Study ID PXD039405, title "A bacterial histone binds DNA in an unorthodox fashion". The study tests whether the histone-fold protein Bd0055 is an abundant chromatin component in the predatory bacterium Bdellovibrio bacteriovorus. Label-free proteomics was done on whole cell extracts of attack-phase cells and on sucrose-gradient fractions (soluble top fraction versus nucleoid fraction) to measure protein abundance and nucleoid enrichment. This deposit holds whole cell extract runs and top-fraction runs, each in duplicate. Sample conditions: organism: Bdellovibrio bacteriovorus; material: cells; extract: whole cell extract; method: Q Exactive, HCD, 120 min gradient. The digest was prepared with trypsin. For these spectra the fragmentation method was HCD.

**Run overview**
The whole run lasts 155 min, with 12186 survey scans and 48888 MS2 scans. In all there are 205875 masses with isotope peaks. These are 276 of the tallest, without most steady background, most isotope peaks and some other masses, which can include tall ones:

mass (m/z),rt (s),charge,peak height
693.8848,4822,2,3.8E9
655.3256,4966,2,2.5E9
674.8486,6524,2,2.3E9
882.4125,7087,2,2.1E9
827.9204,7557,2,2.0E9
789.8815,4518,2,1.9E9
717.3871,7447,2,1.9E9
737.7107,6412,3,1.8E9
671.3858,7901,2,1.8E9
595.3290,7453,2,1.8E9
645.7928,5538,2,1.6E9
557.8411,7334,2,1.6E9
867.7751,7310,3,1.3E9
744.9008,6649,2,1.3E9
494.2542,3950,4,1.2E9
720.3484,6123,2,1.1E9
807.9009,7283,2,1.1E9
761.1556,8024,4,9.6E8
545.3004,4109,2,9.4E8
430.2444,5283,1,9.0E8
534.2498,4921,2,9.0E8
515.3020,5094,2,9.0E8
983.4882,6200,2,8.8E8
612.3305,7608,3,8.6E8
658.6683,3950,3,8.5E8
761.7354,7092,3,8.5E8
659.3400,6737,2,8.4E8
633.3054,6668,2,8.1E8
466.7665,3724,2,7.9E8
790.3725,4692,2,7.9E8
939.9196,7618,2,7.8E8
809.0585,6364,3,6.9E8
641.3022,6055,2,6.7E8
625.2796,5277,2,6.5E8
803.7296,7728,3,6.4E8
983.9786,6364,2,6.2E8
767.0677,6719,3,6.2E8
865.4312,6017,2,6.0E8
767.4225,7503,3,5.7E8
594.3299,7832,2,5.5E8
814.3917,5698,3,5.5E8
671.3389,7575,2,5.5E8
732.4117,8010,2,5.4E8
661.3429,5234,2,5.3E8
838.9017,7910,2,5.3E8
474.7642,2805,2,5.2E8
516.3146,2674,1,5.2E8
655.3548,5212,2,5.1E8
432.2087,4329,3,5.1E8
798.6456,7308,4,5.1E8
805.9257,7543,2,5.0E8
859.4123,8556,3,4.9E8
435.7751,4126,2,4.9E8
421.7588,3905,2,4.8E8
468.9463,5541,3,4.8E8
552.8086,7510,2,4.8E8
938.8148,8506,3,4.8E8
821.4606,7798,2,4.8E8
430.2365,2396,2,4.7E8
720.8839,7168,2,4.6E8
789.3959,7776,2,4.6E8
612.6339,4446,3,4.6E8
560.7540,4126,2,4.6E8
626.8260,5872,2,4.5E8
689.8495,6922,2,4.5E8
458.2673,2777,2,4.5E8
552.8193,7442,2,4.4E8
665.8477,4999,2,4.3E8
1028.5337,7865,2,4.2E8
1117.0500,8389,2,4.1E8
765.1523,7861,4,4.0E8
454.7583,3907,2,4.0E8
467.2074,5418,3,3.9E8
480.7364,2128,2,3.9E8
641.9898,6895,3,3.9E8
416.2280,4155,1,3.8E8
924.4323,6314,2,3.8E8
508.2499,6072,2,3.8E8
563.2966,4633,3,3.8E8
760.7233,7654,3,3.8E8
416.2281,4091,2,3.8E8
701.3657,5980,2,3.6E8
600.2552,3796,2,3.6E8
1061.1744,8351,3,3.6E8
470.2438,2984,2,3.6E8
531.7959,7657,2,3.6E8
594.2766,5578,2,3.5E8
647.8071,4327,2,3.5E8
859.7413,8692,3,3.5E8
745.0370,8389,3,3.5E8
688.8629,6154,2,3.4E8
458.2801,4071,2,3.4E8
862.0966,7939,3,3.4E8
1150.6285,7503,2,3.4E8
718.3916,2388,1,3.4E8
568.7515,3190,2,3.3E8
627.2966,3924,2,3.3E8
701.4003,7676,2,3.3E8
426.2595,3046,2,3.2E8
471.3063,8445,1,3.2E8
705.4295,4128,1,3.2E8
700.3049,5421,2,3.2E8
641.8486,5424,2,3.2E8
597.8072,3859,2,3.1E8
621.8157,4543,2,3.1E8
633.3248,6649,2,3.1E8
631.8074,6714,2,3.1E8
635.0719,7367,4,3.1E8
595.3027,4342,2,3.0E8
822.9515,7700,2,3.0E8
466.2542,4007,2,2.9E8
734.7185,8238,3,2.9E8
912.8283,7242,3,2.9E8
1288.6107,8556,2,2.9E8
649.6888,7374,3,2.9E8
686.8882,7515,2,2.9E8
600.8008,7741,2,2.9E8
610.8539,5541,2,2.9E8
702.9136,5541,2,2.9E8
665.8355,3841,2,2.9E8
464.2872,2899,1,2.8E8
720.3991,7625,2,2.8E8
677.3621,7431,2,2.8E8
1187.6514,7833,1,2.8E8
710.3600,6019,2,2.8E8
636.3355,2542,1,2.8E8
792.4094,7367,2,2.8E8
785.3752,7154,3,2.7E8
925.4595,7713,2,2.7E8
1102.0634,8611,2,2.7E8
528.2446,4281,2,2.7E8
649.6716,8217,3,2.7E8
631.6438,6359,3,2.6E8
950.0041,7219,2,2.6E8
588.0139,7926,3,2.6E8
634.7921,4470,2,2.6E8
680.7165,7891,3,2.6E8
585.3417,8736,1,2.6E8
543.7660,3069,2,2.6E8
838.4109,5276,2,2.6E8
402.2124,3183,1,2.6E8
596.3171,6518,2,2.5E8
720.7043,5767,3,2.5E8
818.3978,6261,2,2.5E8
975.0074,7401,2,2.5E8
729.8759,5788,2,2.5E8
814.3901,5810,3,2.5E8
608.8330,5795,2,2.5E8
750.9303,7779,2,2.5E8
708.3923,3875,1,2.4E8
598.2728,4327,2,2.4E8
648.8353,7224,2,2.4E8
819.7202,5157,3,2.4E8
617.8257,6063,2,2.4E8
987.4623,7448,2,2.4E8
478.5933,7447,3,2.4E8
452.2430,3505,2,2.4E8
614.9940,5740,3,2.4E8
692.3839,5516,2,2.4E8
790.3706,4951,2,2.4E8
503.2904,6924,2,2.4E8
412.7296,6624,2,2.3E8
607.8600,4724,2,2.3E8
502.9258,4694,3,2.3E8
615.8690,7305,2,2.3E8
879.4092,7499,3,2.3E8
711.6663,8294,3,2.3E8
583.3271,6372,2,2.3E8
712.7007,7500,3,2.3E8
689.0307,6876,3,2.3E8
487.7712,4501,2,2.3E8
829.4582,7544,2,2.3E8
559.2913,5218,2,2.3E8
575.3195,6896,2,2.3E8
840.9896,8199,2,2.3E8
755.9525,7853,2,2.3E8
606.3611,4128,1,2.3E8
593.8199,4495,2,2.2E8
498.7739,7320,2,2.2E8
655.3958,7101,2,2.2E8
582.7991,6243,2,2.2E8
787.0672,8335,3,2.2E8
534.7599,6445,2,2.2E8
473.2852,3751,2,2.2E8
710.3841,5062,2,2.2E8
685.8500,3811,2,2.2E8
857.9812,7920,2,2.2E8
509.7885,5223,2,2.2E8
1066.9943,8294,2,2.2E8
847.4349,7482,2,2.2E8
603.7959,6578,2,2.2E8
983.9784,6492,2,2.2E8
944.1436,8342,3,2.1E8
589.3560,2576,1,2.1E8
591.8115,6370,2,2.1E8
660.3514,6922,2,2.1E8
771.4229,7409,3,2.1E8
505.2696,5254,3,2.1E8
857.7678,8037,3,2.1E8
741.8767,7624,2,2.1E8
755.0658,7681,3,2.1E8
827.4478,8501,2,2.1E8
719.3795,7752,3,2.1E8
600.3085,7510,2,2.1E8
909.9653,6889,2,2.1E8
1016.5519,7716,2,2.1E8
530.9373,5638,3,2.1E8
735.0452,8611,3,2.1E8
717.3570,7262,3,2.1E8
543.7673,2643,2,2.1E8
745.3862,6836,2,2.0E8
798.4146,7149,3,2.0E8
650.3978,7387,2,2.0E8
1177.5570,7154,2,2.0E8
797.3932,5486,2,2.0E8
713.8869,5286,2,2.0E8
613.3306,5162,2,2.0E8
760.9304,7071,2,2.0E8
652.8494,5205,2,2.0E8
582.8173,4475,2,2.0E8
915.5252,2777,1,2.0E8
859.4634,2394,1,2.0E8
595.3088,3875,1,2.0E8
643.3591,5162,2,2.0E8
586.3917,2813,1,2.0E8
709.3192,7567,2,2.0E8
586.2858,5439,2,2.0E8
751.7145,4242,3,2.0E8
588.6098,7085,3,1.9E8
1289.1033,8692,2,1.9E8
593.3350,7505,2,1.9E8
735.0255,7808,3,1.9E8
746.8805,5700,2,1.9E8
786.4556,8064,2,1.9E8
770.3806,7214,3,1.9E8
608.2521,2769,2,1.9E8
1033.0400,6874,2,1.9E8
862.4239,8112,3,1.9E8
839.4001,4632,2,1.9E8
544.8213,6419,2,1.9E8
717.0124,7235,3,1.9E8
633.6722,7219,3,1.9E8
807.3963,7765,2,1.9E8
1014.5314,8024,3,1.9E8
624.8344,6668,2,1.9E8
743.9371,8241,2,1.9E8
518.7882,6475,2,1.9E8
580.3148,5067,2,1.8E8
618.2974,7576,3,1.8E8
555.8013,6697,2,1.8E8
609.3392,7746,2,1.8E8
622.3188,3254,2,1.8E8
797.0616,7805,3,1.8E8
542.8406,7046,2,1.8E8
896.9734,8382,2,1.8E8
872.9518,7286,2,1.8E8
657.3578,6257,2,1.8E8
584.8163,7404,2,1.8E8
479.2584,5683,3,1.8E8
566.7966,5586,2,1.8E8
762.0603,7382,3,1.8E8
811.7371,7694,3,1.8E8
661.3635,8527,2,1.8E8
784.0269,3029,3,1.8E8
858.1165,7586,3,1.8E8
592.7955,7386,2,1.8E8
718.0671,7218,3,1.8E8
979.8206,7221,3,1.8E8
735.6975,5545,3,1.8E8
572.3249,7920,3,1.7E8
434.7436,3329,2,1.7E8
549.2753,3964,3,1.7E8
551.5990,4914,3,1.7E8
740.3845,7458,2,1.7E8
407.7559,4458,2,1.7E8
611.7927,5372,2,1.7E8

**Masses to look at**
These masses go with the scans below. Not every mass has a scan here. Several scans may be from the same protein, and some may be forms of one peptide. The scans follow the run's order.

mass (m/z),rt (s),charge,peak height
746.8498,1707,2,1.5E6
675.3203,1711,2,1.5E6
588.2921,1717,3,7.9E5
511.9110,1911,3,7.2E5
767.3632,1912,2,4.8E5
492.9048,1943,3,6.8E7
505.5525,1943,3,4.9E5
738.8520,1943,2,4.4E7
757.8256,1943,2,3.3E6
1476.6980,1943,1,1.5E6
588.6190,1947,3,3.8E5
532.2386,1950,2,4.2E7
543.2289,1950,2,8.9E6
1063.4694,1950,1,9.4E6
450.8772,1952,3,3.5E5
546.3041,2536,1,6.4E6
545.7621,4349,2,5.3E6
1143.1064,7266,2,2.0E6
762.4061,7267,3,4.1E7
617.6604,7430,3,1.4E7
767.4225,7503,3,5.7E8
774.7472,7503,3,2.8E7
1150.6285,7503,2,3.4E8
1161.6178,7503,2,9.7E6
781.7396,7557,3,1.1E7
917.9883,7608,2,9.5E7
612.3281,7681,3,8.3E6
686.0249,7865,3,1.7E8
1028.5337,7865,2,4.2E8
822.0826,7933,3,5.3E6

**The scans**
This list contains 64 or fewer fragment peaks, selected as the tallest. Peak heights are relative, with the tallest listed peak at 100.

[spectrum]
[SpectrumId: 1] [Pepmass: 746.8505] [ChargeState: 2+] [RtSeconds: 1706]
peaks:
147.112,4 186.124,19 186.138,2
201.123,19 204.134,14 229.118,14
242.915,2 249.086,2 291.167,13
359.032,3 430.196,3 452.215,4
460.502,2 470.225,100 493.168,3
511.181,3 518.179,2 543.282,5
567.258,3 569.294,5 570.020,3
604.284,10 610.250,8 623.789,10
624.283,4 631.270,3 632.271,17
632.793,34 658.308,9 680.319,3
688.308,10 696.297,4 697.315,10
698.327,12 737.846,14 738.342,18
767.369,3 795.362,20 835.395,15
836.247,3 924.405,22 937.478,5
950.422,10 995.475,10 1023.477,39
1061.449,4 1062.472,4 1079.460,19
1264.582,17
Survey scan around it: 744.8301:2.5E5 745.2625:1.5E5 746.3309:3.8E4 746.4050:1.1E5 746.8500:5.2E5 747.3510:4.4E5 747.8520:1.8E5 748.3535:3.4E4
Assignment: unassigned

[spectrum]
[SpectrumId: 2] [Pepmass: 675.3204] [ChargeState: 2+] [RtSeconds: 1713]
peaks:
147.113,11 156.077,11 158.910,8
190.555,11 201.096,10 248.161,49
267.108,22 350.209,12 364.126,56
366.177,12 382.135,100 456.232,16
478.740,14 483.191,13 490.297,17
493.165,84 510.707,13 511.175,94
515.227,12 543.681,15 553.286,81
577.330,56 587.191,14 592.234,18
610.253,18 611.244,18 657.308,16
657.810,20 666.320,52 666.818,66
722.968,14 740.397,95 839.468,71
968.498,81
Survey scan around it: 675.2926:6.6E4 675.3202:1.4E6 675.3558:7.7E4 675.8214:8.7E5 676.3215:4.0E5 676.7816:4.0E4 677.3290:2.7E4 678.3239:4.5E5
Assignment: EDHEVYSGK(+57.02)TK - more likely than not
From: Copper-containing nitrite reductase (Bd2608, Q6MK08), if the peptide is right
Peak assignments: 147.113: y1+, 248.161: y2+, 267.108: internal HE, 364.126: b3-H2O+, 366.177: internal HEV, 382.135: b3+, 490.297: y4+, 493.165: b4-H2O+, 511.175: b4+, 553.286: y9++, 577.330: y5+, 592.234: b5-H2O+, 610.253: b5+, 666.320: p-H2O++, 666.818: p-NH3++, 740.397: y6+, 839.468: y7+, 968.498: y8+

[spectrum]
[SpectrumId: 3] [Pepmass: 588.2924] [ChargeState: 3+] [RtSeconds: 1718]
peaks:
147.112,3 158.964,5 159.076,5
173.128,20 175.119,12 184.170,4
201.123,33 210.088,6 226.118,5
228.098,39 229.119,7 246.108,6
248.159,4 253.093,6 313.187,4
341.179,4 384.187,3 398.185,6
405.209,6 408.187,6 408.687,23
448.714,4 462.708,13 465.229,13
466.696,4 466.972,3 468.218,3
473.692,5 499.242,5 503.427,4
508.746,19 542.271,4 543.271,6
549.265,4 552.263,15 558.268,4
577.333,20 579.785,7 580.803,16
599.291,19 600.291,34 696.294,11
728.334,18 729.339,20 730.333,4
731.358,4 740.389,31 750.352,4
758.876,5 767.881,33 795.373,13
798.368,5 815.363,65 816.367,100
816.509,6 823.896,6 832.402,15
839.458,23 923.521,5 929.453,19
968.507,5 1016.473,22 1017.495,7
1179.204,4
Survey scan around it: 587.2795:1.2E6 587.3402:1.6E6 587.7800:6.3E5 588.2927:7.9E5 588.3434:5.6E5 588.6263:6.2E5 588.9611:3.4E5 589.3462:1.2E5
Assignment: VEGKEDHEVYSGK(+57.02)TK - more likely than not
From: Copper-containing nitrite reductase (Bd2608, Q6MK08), if the peptide is right
Peak assignments: 147.112: y1+, 201.123: a2+, 229.119: b2+, 248.159: y2+, 398.185: b7++, 462.708: b8++, 543.271: b5+, 577.333: y5+, 740.389: y6+, 758.876: y13-H2O++, 767.881: y13++, 795.373: b7+, 823.896: y14-NH3++, 832.402: y14++, 839.458: y7+, 968.507: y8+

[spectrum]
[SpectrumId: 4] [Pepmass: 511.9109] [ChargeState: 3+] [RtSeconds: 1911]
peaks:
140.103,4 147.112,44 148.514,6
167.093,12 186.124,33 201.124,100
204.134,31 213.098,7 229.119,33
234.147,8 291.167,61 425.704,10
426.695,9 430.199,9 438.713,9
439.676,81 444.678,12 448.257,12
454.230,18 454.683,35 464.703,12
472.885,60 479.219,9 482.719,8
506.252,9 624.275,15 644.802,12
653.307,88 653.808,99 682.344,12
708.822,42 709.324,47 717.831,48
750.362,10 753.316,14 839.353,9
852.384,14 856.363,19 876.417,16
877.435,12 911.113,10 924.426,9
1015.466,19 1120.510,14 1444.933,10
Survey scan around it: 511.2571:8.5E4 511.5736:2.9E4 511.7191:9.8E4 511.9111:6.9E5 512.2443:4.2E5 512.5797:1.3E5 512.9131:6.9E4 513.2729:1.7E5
Assignment: VEGKEDH(+57.02)EVYSGK - highly likely
From: Copper-containing nitrite reductase (Bd2608, Q6MK08)
Peak assignments: 147.112: y1+, 186.124: y2-H2O+, 201.124: a2+, 204.134: y2+, 229.119: b2+, 291.167: y3+, 426.695: b7++, 430.199: y7-NH3++, 438.713: y7++, 454.230: y4+, 644.802: y11-NH3++, 653.307: y11++, 653.808: y11++ isotope, 682.344: y6+, 708.822: y12-H2O++, 709.324: y12-NH3++, 717.831: y12++, 852.384: b7+, 876.417: y7+

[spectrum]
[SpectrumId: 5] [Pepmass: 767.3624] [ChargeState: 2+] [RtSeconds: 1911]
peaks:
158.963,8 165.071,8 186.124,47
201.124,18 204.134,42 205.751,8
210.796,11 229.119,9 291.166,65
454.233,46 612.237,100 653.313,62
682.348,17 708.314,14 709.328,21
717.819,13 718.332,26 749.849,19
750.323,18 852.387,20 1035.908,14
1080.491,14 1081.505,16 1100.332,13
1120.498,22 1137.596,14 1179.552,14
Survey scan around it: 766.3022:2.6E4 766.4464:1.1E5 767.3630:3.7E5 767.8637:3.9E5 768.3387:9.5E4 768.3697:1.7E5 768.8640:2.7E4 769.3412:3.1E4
Assignment: VEGKEDH(+57.02)EVYSGK - about even; alternatively VEGKE(+57.02)DHEVYSGK - less likely; alternatively VEGK(+57.02)EDHEVYSGK - less likely; alternatively VEGKED(+57.02)HEVYSGK - less likely
From: Copper-containing nitrite reductase (Bd2608, Q6MK08), if the peptide is right
Peak assignments for the first candidate: 186.124: y2-H2O+, 201.124: a2+, 204.134: y2+, 229.119: b2+, 291.166: y3+, 454.233: y4+, 653.313: y11++, 682.348: y6+, 709.328: y12-NH3++, 717.819: y12++, 852.387: b7+, 1080.491: b9+, 1120.498: y9+

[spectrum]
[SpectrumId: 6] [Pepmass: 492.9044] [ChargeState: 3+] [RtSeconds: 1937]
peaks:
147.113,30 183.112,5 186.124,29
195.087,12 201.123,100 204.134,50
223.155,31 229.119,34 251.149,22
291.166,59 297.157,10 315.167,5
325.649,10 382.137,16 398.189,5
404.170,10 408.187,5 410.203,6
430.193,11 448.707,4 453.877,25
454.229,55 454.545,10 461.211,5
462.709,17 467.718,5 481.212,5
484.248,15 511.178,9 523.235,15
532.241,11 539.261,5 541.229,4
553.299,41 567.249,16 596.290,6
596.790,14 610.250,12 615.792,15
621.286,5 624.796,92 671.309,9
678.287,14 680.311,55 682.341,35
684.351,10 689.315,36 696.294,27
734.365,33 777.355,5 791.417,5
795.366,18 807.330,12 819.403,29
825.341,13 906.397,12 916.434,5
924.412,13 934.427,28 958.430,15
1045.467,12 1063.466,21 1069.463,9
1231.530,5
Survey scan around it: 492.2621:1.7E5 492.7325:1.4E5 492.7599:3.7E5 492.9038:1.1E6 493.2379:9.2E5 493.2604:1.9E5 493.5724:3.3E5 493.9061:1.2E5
Relative to scan 4, this peptide measures about 57.02 Da lighter. Shared peaks include that scan's b2+, y1+, y2+, y3+, y4+ and y6+. Shifted by that mass, divided by the ion's charge: scan 4's b7+ to 795.366, b7++ to 398.189, y7+ to 819.403, y7++ to 410.203, y11++ to 624.796.
Assignment: VEGKEDHEVYSGK - almost certain
From: Copper-containing nitrite reductase (Bd2608, Q6MK08)
Peak assignments: 147.113: y1+, 186.124: y2-H2O+, 201.123: a2+, 204.134: y2+, 229.119: b2+, 291.166: y3+, 297.157: internal EGK-H2O, 315.167: internal EGK, 382.137: internal EDH, 398.189: b7++, 410.203: y7++, 430.193: internal GKED, 454.229: y4+, 462.709: b8++, 467.718: y8++, 511.178: internal EDHE, 523.235: y9-H2O++, 532.241: y9++, 553.299: y5+, 596.290: y10++, 615.792: y11-H2O++, 624.796: y11++, 680.311: y12-H2O++, 682.341: y6+, 689.315: y12++, 777.355: b7-H2O+, 795.366: b7+, 819.403: y7+, 906.397: b8-H2O+, 924.412: b8+, 934.427: y8+, 1045.467: y9-H2O+, 1063.466: y9+

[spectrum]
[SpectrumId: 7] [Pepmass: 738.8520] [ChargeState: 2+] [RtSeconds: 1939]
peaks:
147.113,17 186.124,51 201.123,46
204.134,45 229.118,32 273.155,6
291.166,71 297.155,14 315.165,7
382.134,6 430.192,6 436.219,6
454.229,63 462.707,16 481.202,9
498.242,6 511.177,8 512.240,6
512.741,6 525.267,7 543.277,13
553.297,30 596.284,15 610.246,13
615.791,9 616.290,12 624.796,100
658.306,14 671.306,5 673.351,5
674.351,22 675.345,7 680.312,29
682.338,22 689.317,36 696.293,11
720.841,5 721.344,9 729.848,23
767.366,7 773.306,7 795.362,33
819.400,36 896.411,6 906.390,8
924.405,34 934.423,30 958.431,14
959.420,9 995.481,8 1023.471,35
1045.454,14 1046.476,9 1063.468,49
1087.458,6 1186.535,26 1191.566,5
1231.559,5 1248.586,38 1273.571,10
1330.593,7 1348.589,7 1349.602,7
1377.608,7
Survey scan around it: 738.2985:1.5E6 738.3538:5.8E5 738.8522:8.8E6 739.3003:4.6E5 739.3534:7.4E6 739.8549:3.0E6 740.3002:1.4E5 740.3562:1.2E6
Same neutral mass as scan 6, in a different charge state and at about the same time. Recurring here: scan 6's y5+, y6+, y7+, y8+, y9+, y10++, y11++ and y12++.
Assignment: VEGKEDHEVYSGK - almost certain
From: Copper-containing nitrite reductase (Bd2608, Q6MK08)
Peak assignments: 147.113: y1+, 186.124: y2-H2O+, 201.123: a2+, 204.134: y2+, 229.118: b2+, 273.155: y3-H2O+, 291.166: y3+, 297.155: internal EGK-H2O, 315.165: internal EGK, 382.134: internal EDH, 430.192: internal GKED, 436.219: y4-H2O+, 454.229: y4+, 462.707: b8++, 481.202: internal DHEV, 511.177: internal EDHE, 512.240: b9++, 512.741: b9++ isotope, 525.267: b5-H2O+, 543.277: b5+, 553.297: y5+, 596.284: y10++, 615.791: y11-H2O++, 616.290: y11-H2O++ isotope, 624.796: y11++, 658.306: b6+, 680.312: y12-H2O++, 682.338: y6+, 689.317: y12++, 729.848: p-H2O++, 767.366: a7+, 795.362: b7+, 819.400: y7+, 896.411: a8+, 906.390: b8-H2O+, 924.405: b8+, 934.423: y8+, 995.481: a9+, 1023.471: b9+, 1045.454: y9-H2O+, 1063.468: y9+, 1186.535: b10+, 1191.566: y10+, 1231.559: y11-NH3+, 1248.586: y11+, 1273.571: b11+, 1330.593: b12+

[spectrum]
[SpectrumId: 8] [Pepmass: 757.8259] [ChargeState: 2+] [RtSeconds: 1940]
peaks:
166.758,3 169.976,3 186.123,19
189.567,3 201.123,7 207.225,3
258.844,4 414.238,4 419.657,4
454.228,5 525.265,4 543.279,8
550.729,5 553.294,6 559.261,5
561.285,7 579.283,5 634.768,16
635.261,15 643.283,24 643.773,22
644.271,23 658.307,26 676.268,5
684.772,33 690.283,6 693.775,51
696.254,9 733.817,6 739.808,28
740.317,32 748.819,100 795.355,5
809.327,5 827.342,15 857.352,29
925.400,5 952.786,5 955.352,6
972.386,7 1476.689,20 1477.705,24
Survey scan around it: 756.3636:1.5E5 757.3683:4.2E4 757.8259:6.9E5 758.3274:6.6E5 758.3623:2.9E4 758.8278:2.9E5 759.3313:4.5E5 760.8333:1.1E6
Compared with scan 4, this peptide measures about 19.07 Da lighter. The peaks in common include scan 4's y4+. Shifted by that mass, divided by the ion's charge: scan 4's y7+ to 857.352, y11++ to 643.773.
Assignment: VEGKEDHEVYSGK and a calcium ion in place of two protons (+37.947 Da), position not fixed by the fragments - highly likely
From: Copper-containing nitrite reductase (Bd2608, Q6MK08)
Peak assignments: 186.123: y2-H2O+, 201.123: a2+, 414.238: b4+, 454.228: y4+, 525.265: b5-H2O+, 543.279: b5+, 553.294: y5+, 634.768: y11-H2O++, 635.261: y11-NH3++, 643.773: y11++, 644.271: y11++ isotope, 658.307: b6+, 676.268: b12-NH3++, 684.772: b12++, 748.819: p-H2O++, 795.355: b7+, 857.352: y7+, 955.352: y8-NH3+, 972.386: y8+

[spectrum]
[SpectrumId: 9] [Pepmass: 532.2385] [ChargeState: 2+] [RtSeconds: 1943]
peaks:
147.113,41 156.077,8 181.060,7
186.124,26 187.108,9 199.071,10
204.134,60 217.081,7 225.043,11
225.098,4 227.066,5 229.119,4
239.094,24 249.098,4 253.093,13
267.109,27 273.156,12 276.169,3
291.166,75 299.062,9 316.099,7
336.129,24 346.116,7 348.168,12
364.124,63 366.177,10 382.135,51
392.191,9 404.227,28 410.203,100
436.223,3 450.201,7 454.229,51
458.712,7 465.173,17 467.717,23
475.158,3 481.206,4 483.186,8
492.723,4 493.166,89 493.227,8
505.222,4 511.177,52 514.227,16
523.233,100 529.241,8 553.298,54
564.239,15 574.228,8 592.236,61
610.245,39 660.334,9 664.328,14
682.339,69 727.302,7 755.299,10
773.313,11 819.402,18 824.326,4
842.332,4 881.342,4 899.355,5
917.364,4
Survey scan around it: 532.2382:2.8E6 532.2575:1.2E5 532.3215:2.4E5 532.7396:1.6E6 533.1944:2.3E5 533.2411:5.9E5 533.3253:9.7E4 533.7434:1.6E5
Relative to scan 7, this peptide measures about 413.23 Da lighter. Recurring here: scan 7's y1+, y2+, y3+, y4+, y5+, y6+ and y7+. Moved by the same mass: that scan's b7+ to 382.135 (b3+ here), b8+ to 511.177 (b4+ here), b9+ to 610.245 (b5+ here), b10+ to 773.313 (b6+ here), b12+ to 917.364 (b8+ here).
Assignment: EDHEVYSGK - almost certain
From: Copper-containing nitrite reductase (Bd2608, Q6MK08)
Peak assignments: 147.113: y1+, 186.124: y2-H2O+, 187.108: y2-NH3+, 204.134: y2+, 217.081: a2+, 225.098: internal DH-CO, 227.066: b2-H2O+, 229.119: internal EV, 249.098: internal HE-H2O, 253.093: internal DH, 267.109: internal HE, 273.156: y3-H2O+, 291.166: y3+, 348.168: internal HEV-H2O, 364.124: b3-H2O+, 366.177: internal HEV, 382.135: b3+, 410.203: y7++, 436.223: y4-H2O+, 454.229: y4+, 458.712: y8-H2O++, 467.717: y8++, 481.206: internal DHEV, 483.186: a4+, 493.166: b4-H2O+, 511.177: b4+, 523.233: p-H2O++, 529.241: internal HEVY, 553.298: y5+, 592.236: b5-H2O+, 610.245: b5+, 664.328: y6-H2O+, 682.339: y6+, 755.299: b6-H2O+, 773.313: b6+, 819.402: y7+, 842.332: b7-H2O+, 899.355: b8-H2O+, 917.364: b8+

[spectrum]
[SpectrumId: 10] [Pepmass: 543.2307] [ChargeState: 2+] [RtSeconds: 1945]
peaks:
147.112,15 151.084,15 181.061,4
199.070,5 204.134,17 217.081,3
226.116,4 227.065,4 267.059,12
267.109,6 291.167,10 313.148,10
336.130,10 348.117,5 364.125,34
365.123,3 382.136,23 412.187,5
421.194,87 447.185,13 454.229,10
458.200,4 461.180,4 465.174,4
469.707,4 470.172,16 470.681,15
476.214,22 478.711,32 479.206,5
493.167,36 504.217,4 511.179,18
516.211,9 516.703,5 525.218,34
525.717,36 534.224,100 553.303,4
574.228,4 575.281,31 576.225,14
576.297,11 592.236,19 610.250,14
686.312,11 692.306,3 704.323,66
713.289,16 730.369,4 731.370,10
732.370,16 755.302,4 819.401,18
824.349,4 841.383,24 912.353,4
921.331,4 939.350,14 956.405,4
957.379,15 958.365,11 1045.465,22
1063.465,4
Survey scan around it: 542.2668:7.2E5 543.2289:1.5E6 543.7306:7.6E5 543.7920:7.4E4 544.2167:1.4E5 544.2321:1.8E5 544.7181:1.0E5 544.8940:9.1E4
Assignment: no reliable match

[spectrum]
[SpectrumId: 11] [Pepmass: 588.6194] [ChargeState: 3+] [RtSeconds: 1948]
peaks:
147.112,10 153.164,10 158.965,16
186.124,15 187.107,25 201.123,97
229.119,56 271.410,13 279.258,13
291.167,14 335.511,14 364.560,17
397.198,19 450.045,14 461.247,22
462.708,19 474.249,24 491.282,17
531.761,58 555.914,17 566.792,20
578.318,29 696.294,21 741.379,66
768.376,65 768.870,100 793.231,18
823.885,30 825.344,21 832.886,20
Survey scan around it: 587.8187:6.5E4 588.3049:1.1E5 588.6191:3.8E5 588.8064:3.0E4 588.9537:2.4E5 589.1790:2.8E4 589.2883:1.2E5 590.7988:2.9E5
Relative to scan 4, this peptide measures about 230.13 Da heavier. Shared peaks include scan 4's b2+ and y1+. Moved by the same mass, divided by the ion's charge: scan 4's y11++ to 768.376 (y13++ here), y12++ to 832.886 (y14++ here).
Assignment: VEGKEDHEVYSGK(+58.01)TK - more likely than not
From: Copper-containing nitrite reductase (Bd2608, Q6MK08), if the peptide is right
Peak assignments: 147.112: y1+, 186.124: internal GK, 201.123: a2+, 229.119: b2+, 462.708: b8++, 474.249: y4-NH3+, 491.282: y4+, 578.318: y5+, 741.379: y6+, 768.376: y13++, 823.885: y14-H2O++, 832.886: y14++

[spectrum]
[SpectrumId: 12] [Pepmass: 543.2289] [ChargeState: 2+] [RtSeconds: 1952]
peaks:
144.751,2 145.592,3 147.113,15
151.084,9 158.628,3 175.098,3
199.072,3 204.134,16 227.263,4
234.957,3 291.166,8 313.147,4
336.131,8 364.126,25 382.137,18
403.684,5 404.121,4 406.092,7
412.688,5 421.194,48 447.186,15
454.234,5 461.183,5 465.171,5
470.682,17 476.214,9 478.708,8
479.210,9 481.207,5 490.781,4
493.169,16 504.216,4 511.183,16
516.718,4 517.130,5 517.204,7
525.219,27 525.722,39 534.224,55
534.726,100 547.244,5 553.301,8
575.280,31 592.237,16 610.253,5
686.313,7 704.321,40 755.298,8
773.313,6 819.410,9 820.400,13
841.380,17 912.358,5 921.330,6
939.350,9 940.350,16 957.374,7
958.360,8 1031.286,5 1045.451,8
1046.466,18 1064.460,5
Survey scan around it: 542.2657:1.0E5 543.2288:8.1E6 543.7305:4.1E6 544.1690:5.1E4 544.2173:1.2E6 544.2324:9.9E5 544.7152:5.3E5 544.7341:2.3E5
Assignment: not identified

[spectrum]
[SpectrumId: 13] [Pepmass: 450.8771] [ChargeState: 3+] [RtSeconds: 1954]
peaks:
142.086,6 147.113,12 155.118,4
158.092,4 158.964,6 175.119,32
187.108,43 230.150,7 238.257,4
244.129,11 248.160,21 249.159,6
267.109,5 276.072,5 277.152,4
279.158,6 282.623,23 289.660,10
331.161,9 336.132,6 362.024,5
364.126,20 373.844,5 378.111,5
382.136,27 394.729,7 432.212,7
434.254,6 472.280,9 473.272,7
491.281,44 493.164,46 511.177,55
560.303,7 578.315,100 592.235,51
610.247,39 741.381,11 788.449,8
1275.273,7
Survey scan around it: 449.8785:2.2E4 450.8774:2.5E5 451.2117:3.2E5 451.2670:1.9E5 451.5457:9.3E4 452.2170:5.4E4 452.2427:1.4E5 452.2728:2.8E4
Against scan 9, the neutral mass is about 287.15 Da heavier. Recurring here: that scan's b3+, b4+, b5+ and y1+. Moved by the same mass: that scan's y2+ to 491.281 (y4+ here), y3+ to 578.315 (y5+ here), y4+ to 741.381 (y6+ here).
Assignment: EDHEVYSGK(+58.01)TK - more likely than not
From: Copper-containing nitrite reductase (Bd2608, Q6MK08), if the peptide is right
Peak assignments: 147.113: y1+, 230.150: y2-H2O+, 244.129: internal GK(+58.01), 248.160: y2+, 267.109: internal HE, 289.660: y5++, 331.161: internal SGK(+58.01), 364.126: b3-H2O+, 382.136: b3+, 432.212: internal SGK(+58.01)T, 473.272: y4-H2O+, 491.281: y4+, 493.164: b4-H2O+, 511.177: b4+, 560.303: y5-H2O+, 578.315: y5+, 592.235: b5-H2O+, 610.247: b5+, 741.381: y6+

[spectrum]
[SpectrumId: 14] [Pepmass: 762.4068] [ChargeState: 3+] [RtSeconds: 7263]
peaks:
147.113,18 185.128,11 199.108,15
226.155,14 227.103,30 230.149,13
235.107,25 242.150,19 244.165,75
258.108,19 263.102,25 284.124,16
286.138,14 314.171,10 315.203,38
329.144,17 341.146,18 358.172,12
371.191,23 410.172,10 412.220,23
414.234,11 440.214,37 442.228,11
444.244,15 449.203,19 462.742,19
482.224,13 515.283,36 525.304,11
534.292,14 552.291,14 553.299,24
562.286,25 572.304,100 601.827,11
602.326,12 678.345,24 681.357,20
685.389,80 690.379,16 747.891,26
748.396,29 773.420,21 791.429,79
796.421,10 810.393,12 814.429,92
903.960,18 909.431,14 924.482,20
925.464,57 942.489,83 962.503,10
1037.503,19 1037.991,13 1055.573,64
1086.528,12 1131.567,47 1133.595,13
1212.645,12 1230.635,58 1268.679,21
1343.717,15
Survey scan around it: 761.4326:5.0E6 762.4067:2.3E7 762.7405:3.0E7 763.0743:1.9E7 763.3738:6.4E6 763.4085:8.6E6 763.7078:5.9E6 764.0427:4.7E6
Assignment: TKDGIYLPEGGVIQEIGAEAPK - almost certain
From: Copper-containing nitrite reductase (Bd2608, Q6MK08)
Peak assignments: 147.113: y1+, 199.108: internal PE-CO, 226.155: y2-H2O+, 227.103: internal PE, 230.149: b2+, 242.150: internal IQ, 244.165: y2+, 258.108: internal QE, 284.124: internal PEG, 286.138: internal DGI, 315.203: y3+, 329.144: internal GAEA, 341.146: internal PEGG, 371.191: internal IQE, 414.234: internal KDGI, 440.214: internal PEGGV, 444.244: y4+, 449.203: internal DGIY, 462.742: y9-H2O++, 515.283: b5+, 553.299: internal PEGGVI, 572.304: y6+, 678.345: b6+, 685.389: y7+, 747.891: y15++, 748.396: y15++ isotope, 773.420: b7-H2O+, 791.429: b7+, 796.421: y8-H2O+, 814.429: y8+, 924.482: y9-H2O+, 925.464: y9-NH3+, 942.489: y9+, 962.503: y19-NH3++, 1055.573: y10+, 1131.567: b11+, 1230.635: b12+, 1268.679: y13+, 1343.717: b13+

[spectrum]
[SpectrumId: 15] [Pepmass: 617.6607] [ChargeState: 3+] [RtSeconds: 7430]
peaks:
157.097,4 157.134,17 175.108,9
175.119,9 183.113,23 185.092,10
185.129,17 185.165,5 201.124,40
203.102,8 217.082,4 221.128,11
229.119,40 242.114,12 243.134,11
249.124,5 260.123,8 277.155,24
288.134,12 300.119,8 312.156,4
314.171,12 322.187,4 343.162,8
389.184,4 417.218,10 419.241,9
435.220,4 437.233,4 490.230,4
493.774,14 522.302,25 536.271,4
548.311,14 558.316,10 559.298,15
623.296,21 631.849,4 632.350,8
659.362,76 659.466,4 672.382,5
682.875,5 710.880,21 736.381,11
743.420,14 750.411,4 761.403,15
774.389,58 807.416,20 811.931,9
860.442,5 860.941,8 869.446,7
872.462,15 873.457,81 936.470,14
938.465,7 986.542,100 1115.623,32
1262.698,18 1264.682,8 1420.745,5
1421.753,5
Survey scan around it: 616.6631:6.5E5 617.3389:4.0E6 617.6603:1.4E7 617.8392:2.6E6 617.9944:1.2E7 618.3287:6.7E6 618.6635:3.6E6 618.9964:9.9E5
Assignment: no reliable match

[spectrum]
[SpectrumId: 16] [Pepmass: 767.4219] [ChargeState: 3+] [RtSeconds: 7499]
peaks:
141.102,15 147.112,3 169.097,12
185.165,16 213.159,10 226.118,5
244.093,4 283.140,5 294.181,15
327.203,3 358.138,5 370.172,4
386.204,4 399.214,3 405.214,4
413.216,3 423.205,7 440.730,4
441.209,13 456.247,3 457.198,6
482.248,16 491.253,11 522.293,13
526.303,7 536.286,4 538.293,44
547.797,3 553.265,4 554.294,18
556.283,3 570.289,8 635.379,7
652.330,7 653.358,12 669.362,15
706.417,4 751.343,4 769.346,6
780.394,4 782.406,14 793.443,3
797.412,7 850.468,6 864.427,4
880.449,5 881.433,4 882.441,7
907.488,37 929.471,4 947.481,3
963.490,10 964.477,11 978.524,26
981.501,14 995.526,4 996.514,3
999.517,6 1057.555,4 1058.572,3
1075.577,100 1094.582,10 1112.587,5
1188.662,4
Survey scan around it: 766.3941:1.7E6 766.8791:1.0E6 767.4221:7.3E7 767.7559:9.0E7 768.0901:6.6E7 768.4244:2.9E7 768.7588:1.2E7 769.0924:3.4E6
Assignment: LVNENVQTTLIPAGGSAIVEFK - almost certain
From: Copper-containing nitrite reductase (Bd2608, Q6MK08)
Peak assignments: 141.102: internal PA-CO, 147.112: y1+, 169.097: internal PA, 185.165: a2+, 213.159: b2+, 226.118: internal PAG, 244.093: internal NE, 283.140: internal PAGG, 294.181: y2+, 327.203: b3+, 358.138: internal NEN, 370.172: internal PAGGS, 405.214: y3-H2O+, 441.209: internal PAGGSA, 456.247: b4+, 522.293: y4+, 538.293: y11++, 553.265: b5-NH3+, 570.289: b5+, 635.379: y5+, 652.330: b6-NH3+, 669.362: b6+, 706.417: y6+, 780.394: b7-NH3+, 793.443: y7+, 797.412: b7+, 850.468: y8+, 880.449: b8-H2O+, 881.433: b8-NH3+, 907.488: y9+, 978.524: y10+, 981.501: b9-H2O+, 999.517: b9+, 1057.555: y11-H2O+, 1075.577: y11+, 1094.582: b10-H2O+, 1112.587: b10+, 1188.662: y12+

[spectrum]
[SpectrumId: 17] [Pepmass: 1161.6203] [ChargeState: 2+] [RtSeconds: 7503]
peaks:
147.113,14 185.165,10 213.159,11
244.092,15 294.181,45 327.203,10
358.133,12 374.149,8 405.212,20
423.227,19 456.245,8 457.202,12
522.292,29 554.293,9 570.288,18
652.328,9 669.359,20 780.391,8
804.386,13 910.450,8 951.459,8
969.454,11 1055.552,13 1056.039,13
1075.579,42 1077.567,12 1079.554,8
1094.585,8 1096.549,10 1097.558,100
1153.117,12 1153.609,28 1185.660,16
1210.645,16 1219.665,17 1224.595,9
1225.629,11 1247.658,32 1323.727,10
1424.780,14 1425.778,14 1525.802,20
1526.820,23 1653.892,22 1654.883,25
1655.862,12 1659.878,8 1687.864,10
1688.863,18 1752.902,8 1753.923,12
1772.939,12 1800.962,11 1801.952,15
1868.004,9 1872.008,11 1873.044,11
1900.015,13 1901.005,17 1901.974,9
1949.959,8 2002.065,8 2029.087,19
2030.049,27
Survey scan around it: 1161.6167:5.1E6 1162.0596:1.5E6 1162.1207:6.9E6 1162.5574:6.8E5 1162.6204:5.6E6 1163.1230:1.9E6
Assignment: not identified

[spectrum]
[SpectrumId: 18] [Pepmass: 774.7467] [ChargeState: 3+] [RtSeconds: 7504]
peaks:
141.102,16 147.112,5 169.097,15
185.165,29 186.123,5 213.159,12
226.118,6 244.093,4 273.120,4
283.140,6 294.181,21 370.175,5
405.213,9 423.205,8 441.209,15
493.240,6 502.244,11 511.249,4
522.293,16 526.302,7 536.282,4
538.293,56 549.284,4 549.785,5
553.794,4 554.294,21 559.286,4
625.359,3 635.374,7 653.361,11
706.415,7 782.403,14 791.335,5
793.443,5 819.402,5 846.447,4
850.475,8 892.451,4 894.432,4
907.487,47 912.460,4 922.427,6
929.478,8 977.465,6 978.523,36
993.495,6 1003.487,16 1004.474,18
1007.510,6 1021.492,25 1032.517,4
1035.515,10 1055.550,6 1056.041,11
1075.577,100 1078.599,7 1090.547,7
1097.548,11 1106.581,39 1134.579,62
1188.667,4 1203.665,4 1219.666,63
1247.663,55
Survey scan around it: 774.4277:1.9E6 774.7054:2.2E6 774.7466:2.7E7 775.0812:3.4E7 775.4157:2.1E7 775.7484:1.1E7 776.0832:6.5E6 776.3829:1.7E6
Compared with scan 16, this peptide measures about 21.97 Da heavier. The peaks in common include scan 16's y6+, y7+, y8+, y9+, y10+, y11+, y11++ and y12+. Shifted by that mass: scan 16's b7+ to 819.402, b9+ to 1021.492, b10+ to 1134.579.
Assignment: LVNENVQTTLIPAGGSAIVEFK with a sodium ion in place of a proton (+21.982 Da); the site is not settled - highly likely
From: Copper-containing nitrite reductase (Bd2608, Q6MK08)
Peak assignments: 141.102: internal PA-CO, 147.112: y1+, 169.097: internal PA, 185.165: a2+, 213.159: b2+, 226.118: internal PAG, 273.120: internal AGGS, 283.140: internal PAGG, 294.181: y2+, 370.175: internal PAGGS, 405.213: y3-H2O+, 441.209: internal PAGGSA, 522.293: y4+, 538.293: y11++, 635.374: y5+, 706.415: y6+, 793.443: y7+, 819.402: b7+, 850.475: y8+, 907.487: y9+, 978.523: y10+, 993.495: a9+, 1003.487: b9-H2O+, 1004.474: b9-NH3+, 1021.492: b9+, 1055.550: y20++, 1075.577: y11+, 1106.581: a10+, 1134.579: b10+, 1188.667: y12+, 1219.666: a11+, 1247.663: b11+

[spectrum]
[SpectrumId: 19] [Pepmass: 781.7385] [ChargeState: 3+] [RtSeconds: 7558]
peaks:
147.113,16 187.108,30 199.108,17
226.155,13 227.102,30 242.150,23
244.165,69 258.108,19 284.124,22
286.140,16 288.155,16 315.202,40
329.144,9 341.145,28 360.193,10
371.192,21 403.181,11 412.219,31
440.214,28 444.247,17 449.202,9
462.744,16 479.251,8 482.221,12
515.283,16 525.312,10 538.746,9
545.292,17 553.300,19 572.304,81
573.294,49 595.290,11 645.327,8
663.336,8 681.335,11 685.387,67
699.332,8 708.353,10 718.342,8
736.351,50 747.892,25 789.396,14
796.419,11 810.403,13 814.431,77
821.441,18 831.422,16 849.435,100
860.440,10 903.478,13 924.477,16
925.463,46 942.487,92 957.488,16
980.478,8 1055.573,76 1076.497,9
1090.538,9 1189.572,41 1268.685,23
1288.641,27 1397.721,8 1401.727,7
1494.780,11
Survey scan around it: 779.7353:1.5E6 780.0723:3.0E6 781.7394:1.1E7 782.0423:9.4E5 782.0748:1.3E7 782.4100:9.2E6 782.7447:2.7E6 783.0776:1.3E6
Compared with scan 14, this peptide measures about 58.00 Da heavier. The peaks in common include that scan's y4+, y6+, y7+, y8+, y9+, y10+, y13+ and y15++. Moved by the same mass: scan 14's b6+ to 736.351, b7+ to 849.435, b11+ to 1189.572, b12+ to 1288.641, b13+ to 1401.727.
Assignment: TK(+58.01)DGIYLPEGGVIQEIGAEAPK - more likely than not
From: Copper-containing nitrite reductase (Bd2608, Q6MK08), if the peptide is right
Peak assignments: 147.113: y1+, 199.108: internal PE-CO, 226.155: y2-H2O+, 227.102: internal PE, 242.150: internal IQ, 244.165: y2+, 258.108: internal QE, 284.124: internal PEG, 286.140: internal DGI, 288.155: b2+, 315.202: y3+, 329.144: internal GAEA, 341.145: internal PEGG, 371.192: internal IQE, 403.181: b3+, 440.214: internal PEGGV, 444.247: y4+, 449.202: internal DGIY, 462.744: y9-H2O++, 515.283: y5+, 553.300: internal PEGGVI, 572.304: y6+, 595.290: b11++, 685.387: y7+, 708.353: a6+, 718.342: b6-H2O+, 736.351: b6+, 747.892: y15++, 796.419: y8-H2O+, 814.431: y8+, 821.441: a7+, 831.422: b7-H2O+, 849.435: b7+, 924.477: y9-H2O+, 925.463: y9-NH3+, 942.487: y9+, 1055.573: y10+, 1090.538: b21-NH3++, 1189.572: b11+, 1268.685: y13+, 1288.641: b12+, 1397.721: y14+, 1401.727: b13+, 1494.780: y15+

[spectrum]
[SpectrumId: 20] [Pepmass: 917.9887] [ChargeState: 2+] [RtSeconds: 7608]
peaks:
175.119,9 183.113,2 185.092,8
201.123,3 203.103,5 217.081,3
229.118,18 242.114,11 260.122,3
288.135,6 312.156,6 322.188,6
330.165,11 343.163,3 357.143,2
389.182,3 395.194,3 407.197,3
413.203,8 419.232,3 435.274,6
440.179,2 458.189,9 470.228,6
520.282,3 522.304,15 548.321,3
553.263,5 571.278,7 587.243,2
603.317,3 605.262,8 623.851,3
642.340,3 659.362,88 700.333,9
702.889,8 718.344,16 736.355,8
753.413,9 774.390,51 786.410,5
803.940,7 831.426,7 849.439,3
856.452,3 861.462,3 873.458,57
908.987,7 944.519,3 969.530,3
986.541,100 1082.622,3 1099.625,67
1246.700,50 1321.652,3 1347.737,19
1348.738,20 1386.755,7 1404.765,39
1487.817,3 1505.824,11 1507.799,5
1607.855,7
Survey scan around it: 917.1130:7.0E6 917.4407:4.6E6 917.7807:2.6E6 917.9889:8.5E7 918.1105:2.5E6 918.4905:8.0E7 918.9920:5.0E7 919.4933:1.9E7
Assignment: LDTTGTFILVDHSIFR - almost certain
From: Copper-containing nitrite reductase (Bd2608, Q6MK08)
Peak assignments: 175.119: y1+, 185.092: internal TT-H2O, 201.123: a2+, 203.103: internal TT, 217.081: internal DT, 229.118: b2+, 242.114: internal TTG-H2O, 260.122: internal TTG, 312.156: b3-H2O+, 322.188: y2+, 330.165: b3+, 413.203: b4-H2O+, 419.232: internal GTFI, 435.274: y3+, 470.228: b5-H2O+, 522.304: y4+, 571.278: b6-H2O+, 623.851: y10++, 642.340: y5-NH3+, 659.362: y5+, 702.889: y12++, 718.344: b7-H2O+, 736.355: b7+, 753.413: y13++, 774.390: y6+, 803.940: y14++, 831.426: b8-H2O+, 849.439: b8+, 861.462: y15++, 873.458: y7+, 908.987: p-H2O++, 944.519: b9-H2O+, 969.530: y8-NH3+, 986.541: y8+, 1099.625: y9+, 1246.700: y10+, 1347.737: y11+, 1348.738: y11+ isotope, 1386.755: y12-H2O+, 1404.765: y12+, 1487.817: y13-H2O+, 1505.824: y13+

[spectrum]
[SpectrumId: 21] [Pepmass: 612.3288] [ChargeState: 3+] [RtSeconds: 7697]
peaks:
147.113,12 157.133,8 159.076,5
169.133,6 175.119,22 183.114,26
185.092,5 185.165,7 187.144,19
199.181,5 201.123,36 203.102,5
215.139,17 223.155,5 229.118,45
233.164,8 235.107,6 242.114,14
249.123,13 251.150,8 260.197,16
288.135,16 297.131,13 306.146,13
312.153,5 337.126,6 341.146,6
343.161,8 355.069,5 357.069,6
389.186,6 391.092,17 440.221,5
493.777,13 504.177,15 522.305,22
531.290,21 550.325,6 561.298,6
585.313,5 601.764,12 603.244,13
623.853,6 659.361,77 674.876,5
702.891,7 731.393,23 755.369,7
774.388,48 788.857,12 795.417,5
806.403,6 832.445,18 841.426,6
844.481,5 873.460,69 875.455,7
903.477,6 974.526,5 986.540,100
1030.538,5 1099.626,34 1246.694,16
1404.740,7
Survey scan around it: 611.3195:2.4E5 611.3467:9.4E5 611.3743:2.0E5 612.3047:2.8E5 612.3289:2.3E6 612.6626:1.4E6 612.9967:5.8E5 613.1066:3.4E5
The same neutral mass as scan 20, at another charge. Shared peaks include that scan's y5+, y6+, y7+, y8+, y9+, y10+, y10++ and y12++.
Assignment: LDTTGTFILVDHSIFR - almost certain
From: Copper-containing nitrite reductase (Bd2608, Q6MK08)
Peak assignments: 159.076: internal TG, 175.119: y1+, 185.092: internal TT-H2O, 201.123: a2+, 203.102: internal TT, 229.118: b2+, 249.123: internal TF, 288.135: internal GTF-H2O, 306.146: internal GTF, 312.153: b3-H2O+, 493.777: y8++, 522.305: y4+, 550.325: y9++, 623.853: y10++, 659.361: y5+, 702.891: y12++, 774.388: y6+, 795.417: y14-NH3++, 873.460: y7+, 986.540: y8+, 1099.626: y9+, 1246.694: y10+

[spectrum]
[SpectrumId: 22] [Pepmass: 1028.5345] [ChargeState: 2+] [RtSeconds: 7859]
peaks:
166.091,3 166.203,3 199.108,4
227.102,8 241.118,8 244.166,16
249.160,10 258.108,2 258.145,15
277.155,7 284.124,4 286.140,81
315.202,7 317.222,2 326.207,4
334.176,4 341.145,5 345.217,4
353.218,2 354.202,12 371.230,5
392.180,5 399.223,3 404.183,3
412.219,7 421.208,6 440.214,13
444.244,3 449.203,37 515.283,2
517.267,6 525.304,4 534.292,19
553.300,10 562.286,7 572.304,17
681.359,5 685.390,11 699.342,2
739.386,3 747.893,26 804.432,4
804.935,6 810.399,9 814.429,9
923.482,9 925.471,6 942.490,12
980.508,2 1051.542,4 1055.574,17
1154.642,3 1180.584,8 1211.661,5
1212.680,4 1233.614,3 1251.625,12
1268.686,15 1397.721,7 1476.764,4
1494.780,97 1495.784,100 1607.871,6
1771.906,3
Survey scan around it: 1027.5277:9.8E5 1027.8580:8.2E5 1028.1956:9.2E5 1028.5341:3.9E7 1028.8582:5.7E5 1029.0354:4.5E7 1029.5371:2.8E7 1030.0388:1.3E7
Against scan 14, this peptide measures about 229.14 Da lighter. The peaks in common include scan 14's y4+, y6+, y7+, y8+, y9+, y10+, y13+ and y15++. Shifted by that mass: that scan's b5+ to 286.140 (b3+ here), b6+ to 449.203 (b4+ here), b7+ to 562.286 (b5+ here).
Assignment: DGIYLPEGGVIQEIGAEAPK - almost certain
From: Copper-containing nitrite reductase (Bd2608, Q6MK08)
Peak assignments: 199.108: internal PE-CO, 227.102: internal PE, 244.166: y2+, 249.160: internal IY-CO, 258.108: internal QE, 258.145: a3+, 277.155: internal IY, 284.124: internal PEG, 286.140: b3+, 315.202: y3+, 334.176: internal GIY, 341.145: internal PEGG, 421.208: a4+, 440.214: internal PEGGV, 444.244: y4+, 449.203: b4+, 515.283: y5+, 534.292: a5+, 553.300: internal PEGGVI, 562.286: b5+, 572.304: y6+, 685.390: y7+, 739.386: y15-NH3++, 747.893: y15++, 804.432: y16++, 804.935: y16++ isotope, 814.429: y8+, 925.471: y9-NH3+, 942.490: y9+, 1055.574: y10+, 1154.642: y11+, 1211.661: y12+, 1268.686: y13+, 1397.721: y14+, 1476.764: y15-H2O+, 1494.780: y15+, 1495.784: y15+ isotope, 1607.871: y16+

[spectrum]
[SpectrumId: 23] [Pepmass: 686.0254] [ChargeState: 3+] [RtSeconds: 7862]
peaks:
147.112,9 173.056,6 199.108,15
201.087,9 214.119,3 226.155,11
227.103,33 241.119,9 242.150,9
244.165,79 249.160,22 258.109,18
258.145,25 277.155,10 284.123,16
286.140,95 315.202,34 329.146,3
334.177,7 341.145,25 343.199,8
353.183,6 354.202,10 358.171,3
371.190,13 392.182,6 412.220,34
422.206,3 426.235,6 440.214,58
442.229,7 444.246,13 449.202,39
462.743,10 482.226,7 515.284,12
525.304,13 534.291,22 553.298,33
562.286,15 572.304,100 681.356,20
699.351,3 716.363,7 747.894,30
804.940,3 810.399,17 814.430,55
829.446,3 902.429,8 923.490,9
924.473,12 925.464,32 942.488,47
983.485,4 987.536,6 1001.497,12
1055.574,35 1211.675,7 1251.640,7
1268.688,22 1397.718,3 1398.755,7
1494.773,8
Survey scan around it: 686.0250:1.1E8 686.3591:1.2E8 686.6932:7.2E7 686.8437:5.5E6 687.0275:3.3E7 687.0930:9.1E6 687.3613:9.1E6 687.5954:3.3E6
The same neutral mass as scan 22, in a different charge state and at about the same time. Shared peaks include that scan's y6+, y8+, y9+, y10+, y13+, y14+, y15+ and y15++.
Assignment: DGIYLPEGGVIQEIGAEAPK - almost certain
From: Copper-containing nitrite reductase (Bd2608, Q6MK08)
Peak assignments: 147.112: y1+, 173.056: b2+, 199.108: internal PE-CO, 201.087: internal AE, 214.119: internal GGV, 226.155: y2-H2O+, 227.103: internal PE, 242.150: internal IQ, 244.165: y2+, 249.160: internal IY-CO, 258.109: internal QE, 258.145: y5++, 277.155: internal IY, 284.123: internal PEG, 286.140: b3+, 315.202: y3+, 329.146: internal GAEA, 334.177: internal GIY, 341.145: internal PEGG, 343.199: y7++, 353.183: internal IQE-H2O, 371.190: internal IQE, 426.235: y4-H2O+, 440.214: internal PEGGV, 444.246: y4+, 449.202: b4+, 462.743: y9-H2O++, 515.284: y5+, 534.291: a5+, 553.298: internal PEGGVI, 562.286: b5+, 572.304: y6+, 747.894: y15++, 814.430: y8+, 902.429: b9+, 924.473: y9-H2O+, 925.464: y9-NH3+, 942.488: y9+, 983.485: b10-H2O+, 1001.497: b10+, 1055.574: y10+, 1268.688: y13+, 1397.718: y14+, 1494.773: y15+

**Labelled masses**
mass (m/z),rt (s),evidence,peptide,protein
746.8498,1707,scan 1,unlabelled,-
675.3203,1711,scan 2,EDHEVYSGK(+57.02)TK (uncertain),"Copper-containing nitrite reductase (Q6MK08), if the peptide is right"
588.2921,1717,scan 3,VEGKEDHEVYSGK(+57.02)TK (uncertain),"Copper-containing nitrite reductase (Q6MK08), if the peptide is right"
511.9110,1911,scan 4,VEGKEDH(+57.02)EVYSGK,Copper-containing nitrite reductase (Q6MK08)
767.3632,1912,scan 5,VEGKEDH(+57.02)EVYSGK (only a guess),"Copper-containing nitrite reductase (Q6MK08), if the peptide is right"
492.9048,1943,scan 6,VEGKEDHEVYSGK,Copper-containing nitrite reductase (Q6MK08)
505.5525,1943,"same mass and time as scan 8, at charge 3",VEGKEDHEVYSGK with a calcium ion in place of two protons (+37.947 Da) (unlocalised),Copper-containing nitrite reductase (Q6MK08)
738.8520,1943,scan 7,VEGKEDHEVYSGK,Copper-containing nitrite reductase (Q6MK08)
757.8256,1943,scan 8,"VEGKEDHEVYSGK, carrying a calcium ion in place of two protons (+37.947 Da) at an undetermined site",Copper-containing nitrite reductase (Q6MK08)
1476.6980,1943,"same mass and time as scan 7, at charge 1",VEGKEDHEVYSGK,Copper-containing nitrite reductase (Q6MK08)
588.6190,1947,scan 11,VEGKEDHEVYSGK(+58.01)TK (uncertain),"Copper-containing nitrite reductase (Q6MK08), if the peptide is right"
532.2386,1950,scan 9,EDHEVYSGK,Copper-containing nitrite reductase (Q6MK08)
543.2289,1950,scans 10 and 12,unlabelled,-
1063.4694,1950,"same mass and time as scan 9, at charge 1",EDHEVYSGK,Copper-containing nitrite reductase (Q6MK08)
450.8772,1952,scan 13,EDHEVYSGK(+58.01)TK (uncertain),"Copper-containing nitrite reductase (Q6MK08), if the peptide is right"
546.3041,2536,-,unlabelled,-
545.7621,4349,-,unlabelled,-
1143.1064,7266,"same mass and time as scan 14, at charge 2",TKDGIYLPEGGVIQEIGAEAPK,Copper-containing nitrite reductase (Q6MK08)
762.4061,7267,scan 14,TKDGIYLPEGGVIQEIGAEAPK,Copper-containing nitrite reductase (Q6MK08)
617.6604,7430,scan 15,unlabelled,-
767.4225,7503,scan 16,LVNENVQTTLIPAGGSAIVEFK,Copper-containing nitrite reductase (Q6MK08)
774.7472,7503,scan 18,"LVNENVQTTLIPAGGSAIVEFK and a sodium ion in place of a proton (+21.982 Da), position not fixed by the fragments",Copper-containing nitrite reductase (Q6MK08)
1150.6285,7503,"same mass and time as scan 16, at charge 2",LVNENVQTTLIPAGGSAIVEFK,Copper-containing nitrite reductase (Q6MK08)
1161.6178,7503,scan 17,unlabelled,-
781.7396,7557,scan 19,TK(+58.01)DGIYLPEGGVIQEIGAEAPK (uncertain),"Copper-containing nitrite reductase (Q6MK08), if the peptide is right"
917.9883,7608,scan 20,LDTTGTFILVDHSIFR,Copper-containing nitrite reductase (Q6MK08)
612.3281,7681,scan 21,LDTTGTFILVDHSIFR,Copper-containing nitrite reductase (Q6MK08)
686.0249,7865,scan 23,DGIYLPEGGVIQEIGAEAPK,Copper-containing nitrite reductase (Q6MK08)
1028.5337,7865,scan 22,DGIYLPEGGVIQEIGAEAPK,Copper-containing nitrite reductase (Q6MK08)
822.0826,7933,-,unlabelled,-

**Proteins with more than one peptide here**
- Scans 4, 6, 7, 8, 9, 14, 16, 18, 20, 21, 22 and 23: 6 peptides of Copper-containing nitrite reductase (Bd2608, Q6MK08). These scans cover residues 271-308 and 320-354 of its 471 residues. Scans 2, 3, 5, 11, 13 and 19 may belong here too.